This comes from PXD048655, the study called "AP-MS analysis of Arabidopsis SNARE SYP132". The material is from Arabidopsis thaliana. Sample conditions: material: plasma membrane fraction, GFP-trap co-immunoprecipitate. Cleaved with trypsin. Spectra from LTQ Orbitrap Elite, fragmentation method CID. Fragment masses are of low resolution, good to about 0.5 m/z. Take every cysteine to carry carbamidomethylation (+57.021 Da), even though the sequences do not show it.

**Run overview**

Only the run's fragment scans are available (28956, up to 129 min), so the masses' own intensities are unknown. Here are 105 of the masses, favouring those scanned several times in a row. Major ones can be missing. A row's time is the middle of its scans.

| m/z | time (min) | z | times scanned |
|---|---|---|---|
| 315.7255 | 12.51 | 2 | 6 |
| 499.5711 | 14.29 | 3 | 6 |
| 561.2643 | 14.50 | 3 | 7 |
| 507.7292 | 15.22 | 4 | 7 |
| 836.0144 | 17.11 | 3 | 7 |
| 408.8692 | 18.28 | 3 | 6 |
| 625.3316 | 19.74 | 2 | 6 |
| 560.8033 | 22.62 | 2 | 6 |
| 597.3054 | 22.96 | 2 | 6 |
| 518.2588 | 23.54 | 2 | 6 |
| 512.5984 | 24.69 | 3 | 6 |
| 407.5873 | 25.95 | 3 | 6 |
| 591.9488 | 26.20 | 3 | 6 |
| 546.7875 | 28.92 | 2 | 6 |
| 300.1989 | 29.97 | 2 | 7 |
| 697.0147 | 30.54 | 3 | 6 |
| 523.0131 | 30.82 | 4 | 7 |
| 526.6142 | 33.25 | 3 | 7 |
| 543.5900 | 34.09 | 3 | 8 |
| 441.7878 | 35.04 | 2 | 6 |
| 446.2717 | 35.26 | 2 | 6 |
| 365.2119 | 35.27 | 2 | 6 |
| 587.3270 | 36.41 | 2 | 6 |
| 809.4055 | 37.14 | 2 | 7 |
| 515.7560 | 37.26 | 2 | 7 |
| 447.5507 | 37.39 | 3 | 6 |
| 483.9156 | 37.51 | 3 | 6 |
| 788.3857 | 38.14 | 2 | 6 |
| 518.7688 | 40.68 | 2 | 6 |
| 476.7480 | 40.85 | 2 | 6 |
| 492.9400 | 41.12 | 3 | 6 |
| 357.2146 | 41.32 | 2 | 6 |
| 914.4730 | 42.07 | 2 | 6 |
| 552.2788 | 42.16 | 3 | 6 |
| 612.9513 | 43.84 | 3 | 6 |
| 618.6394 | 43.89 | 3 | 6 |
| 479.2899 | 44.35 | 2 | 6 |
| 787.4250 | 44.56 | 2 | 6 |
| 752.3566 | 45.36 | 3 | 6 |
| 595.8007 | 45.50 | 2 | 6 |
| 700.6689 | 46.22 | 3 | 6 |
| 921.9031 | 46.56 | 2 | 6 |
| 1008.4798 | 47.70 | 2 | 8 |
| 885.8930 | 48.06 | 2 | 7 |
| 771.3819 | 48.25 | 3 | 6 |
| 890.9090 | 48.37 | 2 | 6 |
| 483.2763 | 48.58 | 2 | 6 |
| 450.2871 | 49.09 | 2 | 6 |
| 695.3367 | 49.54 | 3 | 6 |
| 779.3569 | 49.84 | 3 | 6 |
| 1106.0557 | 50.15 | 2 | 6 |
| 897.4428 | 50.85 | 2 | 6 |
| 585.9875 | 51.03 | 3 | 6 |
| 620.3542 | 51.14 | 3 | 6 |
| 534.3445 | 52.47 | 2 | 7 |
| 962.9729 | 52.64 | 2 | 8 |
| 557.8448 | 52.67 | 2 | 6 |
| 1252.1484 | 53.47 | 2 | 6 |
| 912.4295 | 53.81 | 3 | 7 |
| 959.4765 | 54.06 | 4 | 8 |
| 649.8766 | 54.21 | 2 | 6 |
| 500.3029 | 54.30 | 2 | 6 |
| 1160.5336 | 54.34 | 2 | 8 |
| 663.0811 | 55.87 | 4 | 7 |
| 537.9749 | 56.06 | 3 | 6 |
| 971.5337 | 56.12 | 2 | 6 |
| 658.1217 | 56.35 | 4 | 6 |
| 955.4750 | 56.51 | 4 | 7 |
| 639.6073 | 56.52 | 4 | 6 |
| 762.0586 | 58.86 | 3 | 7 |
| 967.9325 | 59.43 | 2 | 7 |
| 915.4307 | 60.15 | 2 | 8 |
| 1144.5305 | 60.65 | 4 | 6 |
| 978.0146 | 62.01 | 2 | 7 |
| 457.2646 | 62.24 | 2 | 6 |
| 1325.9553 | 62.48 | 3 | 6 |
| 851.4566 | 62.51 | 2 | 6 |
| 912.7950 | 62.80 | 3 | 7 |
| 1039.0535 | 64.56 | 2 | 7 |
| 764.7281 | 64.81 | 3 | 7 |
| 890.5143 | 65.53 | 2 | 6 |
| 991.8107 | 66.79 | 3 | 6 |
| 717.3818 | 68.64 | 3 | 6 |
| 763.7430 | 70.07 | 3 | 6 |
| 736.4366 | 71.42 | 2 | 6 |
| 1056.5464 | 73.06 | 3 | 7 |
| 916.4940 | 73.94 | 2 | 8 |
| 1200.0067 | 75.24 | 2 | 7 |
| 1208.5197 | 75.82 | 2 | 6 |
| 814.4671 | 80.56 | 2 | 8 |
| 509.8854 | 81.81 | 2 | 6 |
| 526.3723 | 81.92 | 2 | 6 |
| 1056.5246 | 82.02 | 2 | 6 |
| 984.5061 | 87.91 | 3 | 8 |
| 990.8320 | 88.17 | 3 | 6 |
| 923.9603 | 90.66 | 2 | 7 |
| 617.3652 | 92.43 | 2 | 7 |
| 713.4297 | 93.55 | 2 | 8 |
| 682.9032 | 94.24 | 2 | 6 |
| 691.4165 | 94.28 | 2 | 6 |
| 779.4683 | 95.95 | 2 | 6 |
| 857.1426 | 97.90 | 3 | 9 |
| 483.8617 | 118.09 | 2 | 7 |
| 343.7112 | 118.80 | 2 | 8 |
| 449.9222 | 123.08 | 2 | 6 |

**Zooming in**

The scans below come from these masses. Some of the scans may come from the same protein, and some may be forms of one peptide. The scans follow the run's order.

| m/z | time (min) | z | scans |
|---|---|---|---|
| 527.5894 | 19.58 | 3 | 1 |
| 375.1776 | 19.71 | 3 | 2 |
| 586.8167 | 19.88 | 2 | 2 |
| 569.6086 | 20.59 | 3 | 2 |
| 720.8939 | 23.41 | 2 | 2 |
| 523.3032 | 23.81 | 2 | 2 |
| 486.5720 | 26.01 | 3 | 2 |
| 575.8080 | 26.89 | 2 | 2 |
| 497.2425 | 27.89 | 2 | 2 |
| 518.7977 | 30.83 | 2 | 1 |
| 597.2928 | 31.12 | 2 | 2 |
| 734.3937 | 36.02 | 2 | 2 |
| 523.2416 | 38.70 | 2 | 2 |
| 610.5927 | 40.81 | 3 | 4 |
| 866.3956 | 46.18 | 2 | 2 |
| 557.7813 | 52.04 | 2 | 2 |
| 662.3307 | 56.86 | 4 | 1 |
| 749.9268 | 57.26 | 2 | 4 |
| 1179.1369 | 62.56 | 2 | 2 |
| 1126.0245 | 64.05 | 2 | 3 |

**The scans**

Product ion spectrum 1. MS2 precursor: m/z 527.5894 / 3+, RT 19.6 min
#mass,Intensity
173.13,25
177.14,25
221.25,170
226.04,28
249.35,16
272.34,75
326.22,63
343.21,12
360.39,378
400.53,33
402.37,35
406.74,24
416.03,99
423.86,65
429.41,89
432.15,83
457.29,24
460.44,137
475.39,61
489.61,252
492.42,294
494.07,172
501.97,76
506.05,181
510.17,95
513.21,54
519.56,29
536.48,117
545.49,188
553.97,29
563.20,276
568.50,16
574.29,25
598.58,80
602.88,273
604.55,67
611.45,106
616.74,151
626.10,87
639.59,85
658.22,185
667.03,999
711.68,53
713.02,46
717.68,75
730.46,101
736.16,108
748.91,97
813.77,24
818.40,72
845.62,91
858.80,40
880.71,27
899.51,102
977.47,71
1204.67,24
Sequences that fit:
#1 TFKDDKELEN(+0.98)GQR, 98%
Protein: Toll/interleukin-1 receptor-like protein (TIR, Q9SSN3)
Fragment ions: y3+ = 360.39, y9++ = 545.49, y10+ = 1204.67, y11++ = 667.03, y12+++ = 494.07, b4+ = 492.42, b8+ = 977.47, b8++ = 489.61, b9++ = 553.97, b10++ = 611.45, b11++ = 639.59, y4-H2O+ = 457.29, y9-H2O++ = 536.48, a2+ = 221.25

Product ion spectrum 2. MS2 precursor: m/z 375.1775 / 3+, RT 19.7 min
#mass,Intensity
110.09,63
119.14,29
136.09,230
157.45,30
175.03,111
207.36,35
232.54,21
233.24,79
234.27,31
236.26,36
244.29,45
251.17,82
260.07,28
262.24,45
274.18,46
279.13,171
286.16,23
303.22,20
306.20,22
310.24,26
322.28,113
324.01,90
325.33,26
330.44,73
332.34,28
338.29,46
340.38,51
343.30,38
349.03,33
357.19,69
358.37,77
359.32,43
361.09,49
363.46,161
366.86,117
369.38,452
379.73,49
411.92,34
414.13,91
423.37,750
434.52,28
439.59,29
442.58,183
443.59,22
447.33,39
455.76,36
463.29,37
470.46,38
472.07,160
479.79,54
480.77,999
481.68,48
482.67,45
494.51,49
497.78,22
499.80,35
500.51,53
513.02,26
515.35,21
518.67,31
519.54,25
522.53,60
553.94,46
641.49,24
Sequences that fit: no reliable match

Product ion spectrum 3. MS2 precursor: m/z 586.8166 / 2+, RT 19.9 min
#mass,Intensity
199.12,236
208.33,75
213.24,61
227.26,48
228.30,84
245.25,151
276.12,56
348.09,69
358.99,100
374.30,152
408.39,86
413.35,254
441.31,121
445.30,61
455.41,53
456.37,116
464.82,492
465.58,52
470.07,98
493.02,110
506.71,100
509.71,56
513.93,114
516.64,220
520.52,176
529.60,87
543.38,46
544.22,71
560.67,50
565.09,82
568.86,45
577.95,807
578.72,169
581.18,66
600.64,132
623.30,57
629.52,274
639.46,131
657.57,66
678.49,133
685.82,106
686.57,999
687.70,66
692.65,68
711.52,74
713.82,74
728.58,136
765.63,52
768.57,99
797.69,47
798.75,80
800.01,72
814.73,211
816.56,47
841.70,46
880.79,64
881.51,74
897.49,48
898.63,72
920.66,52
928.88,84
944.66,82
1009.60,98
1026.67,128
Sequences that fit:
#1 DENKGLAAVQK, 99%
Protein: T1N6.22 protein (T1N6.22, Q9LQ75)
Fragment ions: y3+ = 374.30, y4+ = 445.30, y5+ = 516.64, y6+ = 629.52, y7+ = 686.57, y8+ = 814.73, y9+ = 928.88, y9++ = 464.82, y10++ = 529.60, b2+ = 245.25, b5+ = 544.22, b6+ = 657.57, b7+ = 728.58, b9+ = 898.63, b10+ = 1026.67, b10++ = 513.93, y8-NH3+ = 797.69, b2-H2O+ = 227.26, b6-H2O+ = 639.46, b7-NH3+ = 711.52, b9-NH3+ = 881.51, b10-NH3+ = 1009.60, precursor-H2O++ = 577.95, y7+ iso1 = 687.70

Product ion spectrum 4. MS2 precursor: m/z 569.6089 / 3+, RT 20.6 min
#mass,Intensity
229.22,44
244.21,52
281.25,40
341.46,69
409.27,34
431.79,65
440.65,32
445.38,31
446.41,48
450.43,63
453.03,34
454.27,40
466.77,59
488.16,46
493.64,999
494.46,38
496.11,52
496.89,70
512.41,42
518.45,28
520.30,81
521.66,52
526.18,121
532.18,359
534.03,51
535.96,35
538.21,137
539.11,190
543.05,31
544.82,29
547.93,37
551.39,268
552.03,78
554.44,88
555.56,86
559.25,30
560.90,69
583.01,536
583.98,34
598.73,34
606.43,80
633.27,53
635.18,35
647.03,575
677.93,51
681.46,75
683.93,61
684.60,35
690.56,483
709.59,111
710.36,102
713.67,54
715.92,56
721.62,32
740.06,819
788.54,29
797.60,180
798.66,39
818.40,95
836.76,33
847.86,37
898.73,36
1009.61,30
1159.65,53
Sequences that fit:
#1 LDVSKGDRDDCTVAR, 99%
Protein: Probable carotenoid cleavage dioxygenase 4, chloroplastic (CCD4, O49675)
Fragment ions: y4+ = 446.41, y5+ = 606.43, y8++ = 496.89, y9++ = 554.44, y10++ = 583.01, y11++ = 647.03, y12++ = 690.56, y13++ = 740.06, y14++ = 797.60, y14+++ = 532.18, b10++ = 551.39, y7-H2O+ = 818.40, b9++ or y13+++ = 493.64, b5-NH3+ or y14-H2O+++ = 526.18

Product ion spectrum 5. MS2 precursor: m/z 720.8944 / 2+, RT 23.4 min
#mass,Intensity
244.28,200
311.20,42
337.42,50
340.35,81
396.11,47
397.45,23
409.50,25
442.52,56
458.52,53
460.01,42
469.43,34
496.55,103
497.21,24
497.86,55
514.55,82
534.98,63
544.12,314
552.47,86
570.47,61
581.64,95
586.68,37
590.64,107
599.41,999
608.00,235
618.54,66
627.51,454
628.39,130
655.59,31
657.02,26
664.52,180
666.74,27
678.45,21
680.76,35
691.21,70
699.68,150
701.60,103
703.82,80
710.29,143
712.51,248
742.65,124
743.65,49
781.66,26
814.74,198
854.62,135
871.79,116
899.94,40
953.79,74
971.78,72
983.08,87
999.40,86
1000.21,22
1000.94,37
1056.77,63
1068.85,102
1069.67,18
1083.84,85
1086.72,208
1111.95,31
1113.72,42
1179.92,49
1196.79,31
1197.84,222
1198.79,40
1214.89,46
Sequences that fit:
#1 LIQSQEDIRNPK, 99%
Protein: Pyridoxal kinase (PK, Q8W1X2)
Fragment ions: y2+ = 244.28, y4+ = 514.55, y5+ = 627.51, y6+ = 742.65, y7+ = 871.79, y9+ = 1086.72, y9++ = 544.12, y10+ = 1214.89, y10++ = 608.00, y11++ = 664.52, b4+ = 442.52, b5+ = 570.47, b6+ = 699.68, b7+ = 814.74, b9+ = 1083.84, b10+ = 1197.84, y3-H2O+ = 340.35, y4-H2O+ = 496.55, y7-NH3+ = 854.62, y10-H2O+ = 1196.79, b3-H2O+ = 337.42, b5-H2O+ = 552.47, b10-H2O+ = 1179.92, y5+ iso1 = 628.39, y6+ iso1 = 743.65, b10+ iso1 = 1198.79

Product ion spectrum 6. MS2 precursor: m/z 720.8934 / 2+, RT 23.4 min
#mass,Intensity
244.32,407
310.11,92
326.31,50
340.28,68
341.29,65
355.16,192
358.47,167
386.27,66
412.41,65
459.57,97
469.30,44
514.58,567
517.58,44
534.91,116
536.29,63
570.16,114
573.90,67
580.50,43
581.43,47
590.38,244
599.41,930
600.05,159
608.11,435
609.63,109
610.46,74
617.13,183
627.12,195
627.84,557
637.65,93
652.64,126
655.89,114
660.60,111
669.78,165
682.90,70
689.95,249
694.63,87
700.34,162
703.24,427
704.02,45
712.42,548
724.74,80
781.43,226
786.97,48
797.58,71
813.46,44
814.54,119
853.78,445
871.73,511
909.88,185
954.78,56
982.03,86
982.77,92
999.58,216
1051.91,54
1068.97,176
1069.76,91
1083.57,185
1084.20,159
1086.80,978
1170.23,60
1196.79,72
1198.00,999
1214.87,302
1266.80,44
The same precursor as scan 5 and at about the same time. Shared peaks include that scan's b10+, y2+, y4+, y5+, y7+, y9+, y10+ and y10++.
Sequences that fit:
#1 LIQSQEDIRNPK, 99%
Protein: Pyridoxal kinase (PK, Q8W1X2)
Fragment ions: y2+ = 244.32, y3+ = 358.47, y4+ = 514.58, y5+ = 627.84, y7+ = 871.73, y8+ = 999.58, y9+ = 1086.80, y10+ = 1214.87, y10++ = 608.11, b7+ = 814.54, b9+ = 1083.57, b10+ = 1198.00, y3-H2O+ = 340.28, y5-H2O+ = 609.63, y6-H2O+ = 724.74, y8-NH3+ = 982.77, y10-H2O+ = 1196.79, b7-NH3+ = 797.58

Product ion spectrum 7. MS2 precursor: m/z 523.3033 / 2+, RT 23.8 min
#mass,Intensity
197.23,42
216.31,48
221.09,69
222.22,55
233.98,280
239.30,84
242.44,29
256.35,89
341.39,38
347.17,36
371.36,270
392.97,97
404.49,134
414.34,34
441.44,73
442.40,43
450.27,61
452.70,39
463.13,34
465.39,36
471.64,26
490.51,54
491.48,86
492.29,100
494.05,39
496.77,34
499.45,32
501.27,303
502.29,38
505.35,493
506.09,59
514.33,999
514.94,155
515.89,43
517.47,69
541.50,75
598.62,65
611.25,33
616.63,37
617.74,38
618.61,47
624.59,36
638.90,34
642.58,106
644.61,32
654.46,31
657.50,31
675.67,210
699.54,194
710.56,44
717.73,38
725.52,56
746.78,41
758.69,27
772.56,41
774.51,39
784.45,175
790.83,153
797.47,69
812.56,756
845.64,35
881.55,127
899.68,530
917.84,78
Sequences that fit:
#1 VRDGLTGLSK, 99%
Protein: Adenylylsulfatase HINT1 (HINT1, Q8GUN2)
Fragment ions: y4+ = 404.49, y5+ = 505.35, y6+ = 618.61, y7+ = 675.67, y8+ = 790.83, b2+ = 256.35, b3+ = 371.36, b5+ = 541.50, b6+ = 642.58, b7+ = 699.54, b8+ = 812.56, b9+ = 899.68, y2-H2O+ = 216.31, y7-H2O+ = 657.50, y8-H2O+ = 772.56, b2-NH3+ = 239.30, b6-H2O+ = 624.59, b9-H2O+ = 881.55, precursor-H2O++ = 514.33

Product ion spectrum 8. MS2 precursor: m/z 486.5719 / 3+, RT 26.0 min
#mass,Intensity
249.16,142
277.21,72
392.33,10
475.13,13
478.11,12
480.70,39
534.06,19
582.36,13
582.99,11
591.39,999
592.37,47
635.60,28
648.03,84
Sequences that fit:
#1 YLN(+0.98)GTAADKNYAR, 65%
#2 YLNGTAADKN(+0.98)YAR, 10%
The peaks do not settle the modification site.
Protein: Starch synthase 1, chloroplastic/amyloplastic (SS1, Q9FNF2), if the peptide is right
Fragment ions for the leading candidate: y11++ = 591.39, y12++ = 648.03, b2+ = 277.21, a2+ = 249.16, precursor-H2O+++ = 480.70

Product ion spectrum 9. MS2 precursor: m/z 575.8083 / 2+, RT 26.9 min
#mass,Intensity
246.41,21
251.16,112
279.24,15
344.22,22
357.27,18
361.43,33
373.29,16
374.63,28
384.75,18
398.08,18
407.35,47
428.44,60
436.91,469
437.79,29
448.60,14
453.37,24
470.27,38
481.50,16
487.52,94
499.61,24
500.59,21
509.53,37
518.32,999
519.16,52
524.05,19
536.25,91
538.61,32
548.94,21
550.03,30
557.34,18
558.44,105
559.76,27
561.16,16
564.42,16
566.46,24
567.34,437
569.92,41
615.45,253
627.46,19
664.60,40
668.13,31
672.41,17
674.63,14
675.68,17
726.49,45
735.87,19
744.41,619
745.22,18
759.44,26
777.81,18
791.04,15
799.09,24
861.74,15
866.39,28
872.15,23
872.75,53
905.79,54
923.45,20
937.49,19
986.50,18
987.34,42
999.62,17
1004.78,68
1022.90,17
Sequences that fit:
#1 DYKEGALQVK, 99%
Protein: T1N6.22 protein (T1N6.22, Q9LQ75)
Fragment ions: y2+ = 246.41, y4+ = 487.52, y5+ = 558.44, y6+ = 615.45, y7+ = 744.41, y8+ = 872.75, y8++ = 436.91, b3+ = 407.35, b4+ = 536.25, b6+ = 664.60, b8+ = 905.79, b9+ = 1004.78, y7-H2O+ = 726.49, b7-H2O+ = 759.44, a2+ = 251.16, b4-H2O+ or y9++ = 518.32, y7+ iso1 = 745.22

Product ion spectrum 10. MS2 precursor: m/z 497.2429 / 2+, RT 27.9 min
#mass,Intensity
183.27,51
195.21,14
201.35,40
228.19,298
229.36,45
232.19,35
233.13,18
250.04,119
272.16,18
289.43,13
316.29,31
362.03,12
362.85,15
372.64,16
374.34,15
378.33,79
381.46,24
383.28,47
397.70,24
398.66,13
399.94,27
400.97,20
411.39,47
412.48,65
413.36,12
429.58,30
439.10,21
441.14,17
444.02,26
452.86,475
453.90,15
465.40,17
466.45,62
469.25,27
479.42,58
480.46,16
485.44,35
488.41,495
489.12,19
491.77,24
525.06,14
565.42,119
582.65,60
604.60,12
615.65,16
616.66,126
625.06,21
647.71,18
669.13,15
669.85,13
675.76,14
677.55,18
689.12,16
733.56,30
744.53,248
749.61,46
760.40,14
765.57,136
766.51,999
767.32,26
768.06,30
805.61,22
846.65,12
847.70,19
Sequences that fit:
#1 KVPSGFQCA, 99%
Protein: Lipid transfer protein EARLI 1 (EARLI1, Q39176)
Fragment ions: y2+ = 250.04, y3+ = 378.33, y7+ = 766.51, b2+ = 228.19, b4+ = 412.48, b5+ = 469.25, b6+ = 616.66, b7+ = 744.53, b8++ = 452.86, y2-H2O+ = 232.19, y5-NH3+ = 565.42, y7-NH3+ = 749.61, precursor-H2O++ = 488.41, b4+ iso1 = 413.36, y7+ iso1 = 767.32

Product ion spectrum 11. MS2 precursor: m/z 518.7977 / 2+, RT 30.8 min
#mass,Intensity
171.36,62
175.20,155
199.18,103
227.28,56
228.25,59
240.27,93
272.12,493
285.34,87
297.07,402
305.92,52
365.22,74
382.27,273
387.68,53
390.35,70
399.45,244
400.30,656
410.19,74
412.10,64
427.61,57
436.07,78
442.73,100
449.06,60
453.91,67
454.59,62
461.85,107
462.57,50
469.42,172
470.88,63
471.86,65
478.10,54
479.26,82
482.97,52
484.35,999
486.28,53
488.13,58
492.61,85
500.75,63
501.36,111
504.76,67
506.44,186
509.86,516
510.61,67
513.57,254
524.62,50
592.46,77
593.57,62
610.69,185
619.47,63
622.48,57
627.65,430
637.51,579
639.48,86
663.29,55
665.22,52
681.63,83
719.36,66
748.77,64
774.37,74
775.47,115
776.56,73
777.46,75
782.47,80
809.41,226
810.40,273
Sequences that fit:
#1 (-17.03)-QQGLNIKPR, 99%
Protein: Sucrose synthase 1 (SUS1, P49040)
Fragment ions: y1+ = 175.20, y2+ = 272.12, y3+ = 400.30, y4+ = 513.57, y5+ = 627.65, y7++ = 399.45, b2+ = 240.27, b3+ = 297.07, b4+ = 410.19, b6+ = 637.51, b5-H2O+ = 506.44, b6-H2O+ = 619.47, y3-H2O+ or a4+ = 382.27, precursor-H2O++ = 509.86

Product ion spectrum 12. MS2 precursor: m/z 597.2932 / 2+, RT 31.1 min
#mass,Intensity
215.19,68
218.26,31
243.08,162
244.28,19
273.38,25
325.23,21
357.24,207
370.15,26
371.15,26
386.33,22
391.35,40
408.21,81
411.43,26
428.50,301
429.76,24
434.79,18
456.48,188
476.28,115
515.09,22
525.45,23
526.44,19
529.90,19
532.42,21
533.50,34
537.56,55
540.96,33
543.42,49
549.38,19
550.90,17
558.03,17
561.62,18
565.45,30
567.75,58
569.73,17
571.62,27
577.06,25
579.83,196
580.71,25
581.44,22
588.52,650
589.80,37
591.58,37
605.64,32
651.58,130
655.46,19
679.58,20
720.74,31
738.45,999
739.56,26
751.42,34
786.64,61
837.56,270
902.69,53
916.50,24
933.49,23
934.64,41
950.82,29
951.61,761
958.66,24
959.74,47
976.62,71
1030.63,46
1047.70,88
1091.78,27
Sequences that fit:
#1 LENVSNEW(+3.99)AK, 90%
Protein: T1N6.22 protein (T1N6.22, Q9LQ75)
Fragment ions: y2+ = 218.26, y3+ = 408.21, y4+ = 537.56, y5+ = 651.58, y6+ = 738.45, y7+ = 837.56, y8+ = 951.61, y8++ = 476.28, y9++ = 540.96, b2+ = 243.08, b3+ = 357.24, b4+ = 456.48, b5+ = 543.42, b7+ = 786.64, b8+ = 976.62, b9+ = 1047.70, y3-NH3+ = 391.35, y8-H2O+ = 933.49, y8-NH3+ = 934.64, b5-H2O+ = 525.45, b8-H2O+ = 958.66, b9-NH3+ = 1030.63, a2+ = 215.19, a4+ = 428.50, precursor-H2O++ = 588.52, y6+ iso1 = 739.56

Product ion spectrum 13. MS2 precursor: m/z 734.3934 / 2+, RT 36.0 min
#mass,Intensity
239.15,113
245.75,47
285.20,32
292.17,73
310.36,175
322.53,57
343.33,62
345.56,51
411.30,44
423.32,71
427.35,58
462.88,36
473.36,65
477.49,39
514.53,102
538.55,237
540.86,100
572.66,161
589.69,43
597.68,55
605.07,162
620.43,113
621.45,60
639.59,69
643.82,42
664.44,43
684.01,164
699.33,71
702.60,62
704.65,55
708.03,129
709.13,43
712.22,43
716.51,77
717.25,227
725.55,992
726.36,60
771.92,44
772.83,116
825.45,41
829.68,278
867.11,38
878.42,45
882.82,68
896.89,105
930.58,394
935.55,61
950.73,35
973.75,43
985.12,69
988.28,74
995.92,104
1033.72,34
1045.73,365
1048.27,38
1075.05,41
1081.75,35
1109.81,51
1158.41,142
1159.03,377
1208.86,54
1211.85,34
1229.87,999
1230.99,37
Sequences that fit:
#1 THALDTGEAVNVLK, 99%
Protein: Starch synthase 1, chloroplastic/amyloplastic (SS1, Q9FNF2)
Fragment ions: y4+ = 473.36, y5+ = 572.66, y7+ = 772.83, y8+ = 829.68, y9+ = 930.58, y10+ = 1045.73, y11+ = 1159.03, y12+ = 1229.87, y13++ = 684.01, b2+ = 239.15, b3+ = 310.36, b4+ = 423.32, b5+ = 538.55, b6+ = 639.59, b8+ = 825.45, b10+ = 995.92, b11+ = 1109.81, b12+ = 1208.86, b12++ = 605.07, y10-H2O++ = 514.53, y12-H2O+ = 1211.85, a11+ = 1081.75, precursor-H2O++ = 725.55, y12+ iso1 = 1230.99

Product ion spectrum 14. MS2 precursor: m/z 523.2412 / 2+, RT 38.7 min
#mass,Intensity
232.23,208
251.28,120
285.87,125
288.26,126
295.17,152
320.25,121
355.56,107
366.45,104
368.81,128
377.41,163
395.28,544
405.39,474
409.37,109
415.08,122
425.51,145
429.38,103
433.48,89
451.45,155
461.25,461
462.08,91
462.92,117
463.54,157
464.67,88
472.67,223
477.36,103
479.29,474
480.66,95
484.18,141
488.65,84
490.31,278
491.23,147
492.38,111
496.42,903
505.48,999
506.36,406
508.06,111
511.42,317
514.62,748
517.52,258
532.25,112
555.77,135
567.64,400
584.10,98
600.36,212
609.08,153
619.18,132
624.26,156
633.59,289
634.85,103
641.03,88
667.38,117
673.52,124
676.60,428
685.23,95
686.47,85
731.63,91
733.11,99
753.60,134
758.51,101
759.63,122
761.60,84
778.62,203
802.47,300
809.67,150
Sequences that fit:
#1 EYWATYGR, 80%
Protein: Phosphoglucomutase, chloroplastic (PGMP, Q9SCY0), if the peptide is right
Fragment ions: y2+ = 232.23, y3+ = 395.28, y4+ = 496.42, y6+ = 753.60, b3+ = 479.29, b3-H2O+ = 461.25, precursor-H2O++ = 514.62, b3-H2O+ iso1 = 462.08

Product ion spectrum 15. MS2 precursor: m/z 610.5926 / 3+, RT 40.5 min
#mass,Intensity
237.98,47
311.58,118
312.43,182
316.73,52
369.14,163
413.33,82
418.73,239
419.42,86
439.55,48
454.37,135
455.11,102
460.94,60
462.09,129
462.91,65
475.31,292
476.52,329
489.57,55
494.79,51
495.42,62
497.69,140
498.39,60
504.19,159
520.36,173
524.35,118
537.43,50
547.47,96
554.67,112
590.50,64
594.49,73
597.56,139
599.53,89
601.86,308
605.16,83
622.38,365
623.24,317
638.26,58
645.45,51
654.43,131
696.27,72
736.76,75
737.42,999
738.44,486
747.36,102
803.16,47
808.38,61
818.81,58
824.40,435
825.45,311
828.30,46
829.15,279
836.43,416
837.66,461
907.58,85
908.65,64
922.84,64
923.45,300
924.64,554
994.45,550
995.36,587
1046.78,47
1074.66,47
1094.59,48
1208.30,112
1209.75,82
Sequences that fit:
#1 CENHN(-17.03)ADVAVDFYHR, 50%
#2 CEN(-17.03)HNADVAVDFYHR, 25%
The peaks do not settle the modification site.
Protein: Beta-D-glucopyranosyl abscisate beta-glucosidase (BGLU18, Q9SE50), if the peptide is right
Fragment ions for the leading candidate: y3+ = 475.31, y4+ = 622.38, y5+ = 737.42, y6+ = 836.43, y6++ = 418.73, y7+ = 907.58, y7++ = 454.37, y8++ = 504.19, y11++ = 645.45, y12+++ = 476.52, b5+ = 638.26, b7+ = 824.40, b8+ = 923.45, b8++ = 462.09, b9+ = 994.45, b9++ = 497.69, b10++ = 547.47, b14++ = 828.30, y8-H2O++ = 494.79, y5+ iso1 = 738.44

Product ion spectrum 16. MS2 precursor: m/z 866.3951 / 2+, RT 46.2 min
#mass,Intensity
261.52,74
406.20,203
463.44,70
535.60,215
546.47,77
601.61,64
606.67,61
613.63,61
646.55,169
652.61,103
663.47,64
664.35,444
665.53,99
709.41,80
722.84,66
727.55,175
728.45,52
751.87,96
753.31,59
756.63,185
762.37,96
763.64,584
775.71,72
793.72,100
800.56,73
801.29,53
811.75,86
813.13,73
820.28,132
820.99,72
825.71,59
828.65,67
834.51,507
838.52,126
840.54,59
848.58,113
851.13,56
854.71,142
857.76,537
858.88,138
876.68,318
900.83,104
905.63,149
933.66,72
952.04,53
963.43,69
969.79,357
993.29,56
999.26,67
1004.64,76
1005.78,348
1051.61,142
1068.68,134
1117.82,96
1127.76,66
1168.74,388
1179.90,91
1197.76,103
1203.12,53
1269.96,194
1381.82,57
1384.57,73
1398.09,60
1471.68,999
Sequences that fit:
#1 IM(+15.99)SDTYEIVEECVK, 99%
Protein: T1N6.22 protein (T1N6.22, Q9LQ75)
Fragment ions: y3+ = 406.20, y4+ = 535.60, y5+ = 664.35, y6+ = 763.64, y7+ = 876.68, y8+ = 1005.78, y9+ = 1168.74, y10+ = 1269.96, y12+ = 1471.68, b2+ = 261.52, b4+ = 463.44, b6+ = 727.55, b8+ = 969.79, b9+ = 1068.68, b10+ = 1197.76, y5-H2O+ = 646.55, b5-H2O+ = 546.47, b6-H2O+ = 709.41, b7-H2O+ = 838.52, b10-H2O+ = 1179.90, a7+ = 828.65, precursor-H2O++ = 857.76, y5+ iso1 = 665.53, b6+ iso1 = 728.45

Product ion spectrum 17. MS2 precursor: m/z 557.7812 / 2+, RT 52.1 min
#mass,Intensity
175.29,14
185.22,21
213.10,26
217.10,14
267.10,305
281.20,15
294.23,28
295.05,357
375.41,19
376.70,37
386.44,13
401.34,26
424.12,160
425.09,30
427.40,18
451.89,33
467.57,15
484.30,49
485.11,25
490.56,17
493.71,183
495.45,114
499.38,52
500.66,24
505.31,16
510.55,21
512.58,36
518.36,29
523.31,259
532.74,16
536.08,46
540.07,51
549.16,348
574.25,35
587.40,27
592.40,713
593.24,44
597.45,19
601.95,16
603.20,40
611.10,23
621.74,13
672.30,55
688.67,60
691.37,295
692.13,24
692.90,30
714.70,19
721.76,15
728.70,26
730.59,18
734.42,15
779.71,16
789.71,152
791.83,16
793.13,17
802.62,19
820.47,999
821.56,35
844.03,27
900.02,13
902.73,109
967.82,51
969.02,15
Sequences that fit:
#1 FFEVPTGW(+3.99)K, 85%
Protein: Phosphoglucomutase, chloroplastic (PGMP, Q9SCY0) (or a close relative)
Fragment ions: y4+ = 495.45, y5+ = 592.40, y6+ = 691.37, y7+ = 820.47, y8++ = 484.30, b2+ = 295.05, b3+ = 424.12, b4+ = 523.31, y5-H2O+ = 574.25, a2+ = 267.10, precursor-H2O++ = 549.16, b3+ iso1 = 425.09, y5+ iso1 = 593.24, y7+ iso1 = 821.56

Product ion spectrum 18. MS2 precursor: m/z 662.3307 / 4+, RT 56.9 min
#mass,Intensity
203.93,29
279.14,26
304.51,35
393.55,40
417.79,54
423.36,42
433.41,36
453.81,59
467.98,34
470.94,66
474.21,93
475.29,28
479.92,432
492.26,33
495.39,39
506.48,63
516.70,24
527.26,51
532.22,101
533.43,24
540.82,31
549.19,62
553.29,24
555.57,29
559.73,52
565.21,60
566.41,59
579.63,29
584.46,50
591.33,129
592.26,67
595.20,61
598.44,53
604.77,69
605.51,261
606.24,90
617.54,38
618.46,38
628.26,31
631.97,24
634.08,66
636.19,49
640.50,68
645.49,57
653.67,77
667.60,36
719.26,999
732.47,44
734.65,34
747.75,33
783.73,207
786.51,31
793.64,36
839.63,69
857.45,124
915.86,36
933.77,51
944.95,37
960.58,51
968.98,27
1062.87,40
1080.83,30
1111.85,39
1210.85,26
Sequences that fit:
#1 IGIAHSPAWFEPQ(+0.98)DLEHVGGSIER, 80%
Protein: Beta-D-glucopyranosyl abscisate beta-glucosidase (BGLU18, Q9SE50), if the peptide is right
Fragment ions: y6+ = 618.46, y11++ = 606.24, y13+++ = 479.92, y14++ = 783.73, y15++ = 857.45, b11++ = 605.51, b5-H2O+ or y13-H2O+++ = 474.21, y13++ or y19+++ = 719.26

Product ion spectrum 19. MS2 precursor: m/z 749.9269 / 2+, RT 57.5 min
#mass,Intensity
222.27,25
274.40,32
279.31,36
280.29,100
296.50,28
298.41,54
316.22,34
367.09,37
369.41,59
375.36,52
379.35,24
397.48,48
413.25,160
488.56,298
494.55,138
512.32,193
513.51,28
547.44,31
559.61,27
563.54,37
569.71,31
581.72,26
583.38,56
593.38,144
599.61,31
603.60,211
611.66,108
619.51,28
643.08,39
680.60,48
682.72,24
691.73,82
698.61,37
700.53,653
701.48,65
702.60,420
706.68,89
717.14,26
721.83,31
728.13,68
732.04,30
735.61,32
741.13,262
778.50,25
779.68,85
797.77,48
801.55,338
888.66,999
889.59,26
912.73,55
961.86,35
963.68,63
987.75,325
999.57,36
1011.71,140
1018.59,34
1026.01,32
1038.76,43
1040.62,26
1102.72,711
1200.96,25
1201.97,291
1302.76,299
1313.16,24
Sequences that fit:
#1 VPTVDVSVVDLTVR, 99%
Protein: Glyceraldehyde-3-phosphate dehydrogenase GAPC2, cytosolic (GAPC2, Q9FX54) (or a close relative)
Fragment ions: y2+ = 274.40, y3+ = 375.36, y4+ = 488.56, y5+ = 603.60, y6+ = 702.60, y7+ = 801.55, y8+ = 888.66, y9+ = 987.75, y10+ = 1102.72, y11+ = 1201.97, y12+ = 1302.76, y13++ = 700.53, b3+ = 298.41, b4+ = 397.48, b5+ = 512.32, b6+ = 611.66, b7+ = 698.61, b8+ = 797.77, b10+ = 1011.71, y13-H2O++ = 691.73, b3-H2O+ = 280.29, b4-H2O+ = 379.35, b6-H2O+ = 593.38, b7-H2O+ = 680.60, b8-H2O+ = 779.68, a4+ = 369.41, a6+ = 583.38, b5-H2O+ or y9++ = 494.55, precursor-H2O++ = 741.13, b5+ iso1 = 513.51, y8+ iso1 = 889.59

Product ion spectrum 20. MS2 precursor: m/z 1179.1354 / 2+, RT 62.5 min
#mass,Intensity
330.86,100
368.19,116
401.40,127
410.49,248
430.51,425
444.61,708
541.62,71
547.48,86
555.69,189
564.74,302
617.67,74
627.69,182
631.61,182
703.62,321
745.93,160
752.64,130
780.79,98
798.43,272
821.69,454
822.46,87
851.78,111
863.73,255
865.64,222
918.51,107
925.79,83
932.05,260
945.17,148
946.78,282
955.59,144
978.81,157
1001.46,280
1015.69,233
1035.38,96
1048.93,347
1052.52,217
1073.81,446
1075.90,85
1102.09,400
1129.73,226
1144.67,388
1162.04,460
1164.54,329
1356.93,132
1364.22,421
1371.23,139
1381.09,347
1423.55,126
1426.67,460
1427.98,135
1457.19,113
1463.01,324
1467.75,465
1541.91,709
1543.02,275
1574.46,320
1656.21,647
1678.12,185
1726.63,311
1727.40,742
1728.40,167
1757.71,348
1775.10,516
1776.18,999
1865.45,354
Sequences that fit: unknown

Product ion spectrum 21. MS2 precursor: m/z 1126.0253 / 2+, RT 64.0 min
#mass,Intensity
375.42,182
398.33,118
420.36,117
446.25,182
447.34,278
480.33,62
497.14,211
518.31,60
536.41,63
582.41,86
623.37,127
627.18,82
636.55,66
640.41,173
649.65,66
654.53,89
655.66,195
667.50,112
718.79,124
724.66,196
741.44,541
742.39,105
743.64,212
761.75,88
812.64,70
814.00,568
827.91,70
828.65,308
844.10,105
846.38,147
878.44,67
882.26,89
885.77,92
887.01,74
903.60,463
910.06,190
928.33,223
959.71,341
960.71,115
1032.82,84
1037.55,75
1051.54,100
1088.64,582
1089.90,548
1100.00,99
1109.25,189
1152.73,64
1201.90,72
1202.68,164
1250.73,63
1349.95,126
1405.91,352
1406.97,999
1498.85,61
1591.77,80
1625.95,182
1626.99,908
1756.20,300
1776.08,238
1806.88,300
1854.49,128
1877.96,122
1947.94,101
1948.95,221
Sequences that fit:
#1 (-17.03)-QTGQVEGYGFIEFASHAAAER, 99%
Protein: Polyadenylate-binding protein RBP45B (RBP45B, Q9SAB3)
Fragment ions: y3+ = 375.42, y4+ = 446.25, y6+ = 654.53, y7+ = 741.44, y8+ = 812.64, y9+ = 959.71, y10+ = 1088.64, y11+ = 1201.90, y13+ = 1405.91, y15+ = 1625.95, b4+ = 398.33, b8+ = 846.38, b9+ = 903.60, b19+ = 1947.94, y6-H2O+ = 636.55, b5-NH3+ = 480.33, b8-H2O+ = 828.65, a7+ = 655.66, y7+ iso1 = 742.39, y9+ iso1 = 960.71

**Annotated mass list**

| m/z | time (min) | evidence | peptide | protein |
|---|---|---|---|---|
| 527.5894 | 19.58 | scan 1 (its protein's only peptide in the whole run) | TFKDDKELEN(+0.98)GQR | TIR (rests on one peptide) |
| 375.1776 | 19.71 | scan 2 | unassigned | - |
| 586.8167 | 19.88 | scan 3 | DENKGLAAVQK | T1N6.22 |
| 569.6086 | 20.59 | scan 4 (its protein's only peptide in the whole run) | LDVSKGDRDDCTVAR | CCD4 (rests on one peptide) |
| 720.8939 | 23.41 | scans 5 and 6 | LIQSQEDIRNPK | PK |
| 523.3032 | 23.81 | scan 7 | VRDGLTGLSK | HINT1 |
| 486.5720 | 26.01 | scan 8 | YLN(+0.98)GTAADKNYAR (uncertain) | SS1, if the peptide is right |
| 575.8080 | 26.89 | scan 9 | DYKEGALQVK | T1N6.22 |
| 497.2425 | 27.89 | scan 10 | KVPSGFQCA | EARLI1 |
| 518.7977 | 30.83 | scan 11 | (-17.03)-QQGLNIKPR | SUS1 |
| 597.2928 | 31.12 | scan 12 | LENVSNEW(+3.99)AK | T1N6.22 |
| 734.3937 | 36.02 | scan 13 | THALDTGEAVNVLK | SS1 |
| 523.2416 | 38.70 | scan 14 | EYWATYGR (uncertain) | PGMP, if the peptide is right |
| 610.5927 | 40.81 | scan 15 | CENHN(-17.03)ADVAVDFYHR (only a guess) | BGLU18, if the peptide is right |
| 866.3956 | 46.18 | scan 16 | IM(+15.99)SDTYEIVEECVK | T1N6.22 |
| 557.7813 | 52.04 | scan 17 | FFEVPTGW(+3.99)K | PGMP (or a close relative) |
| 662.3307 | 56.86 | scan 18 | IGIAHSPAWFEPQ(+0.98)DLEHVGGSIER (uncertain) | BGLU18, if the peptide is right |
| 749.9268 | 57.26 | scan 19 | VPTVDVSVVDLTVR | GAPC2 (or a close relative) |
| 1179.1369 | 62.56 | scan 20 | unassigned | - |
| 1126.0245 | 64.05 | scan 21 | (-17.03)-QTGQVEGYGFIEFASHAAAER | RBP45B |

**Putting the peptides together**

- Scans 3, 9, 12 and 16: 4 peptides of T1N6.22 protein (T1N6.22, Q9LQ75). These scans cover residues 67-77, 151-164, 199-208 and 232-241 of its 325 residues.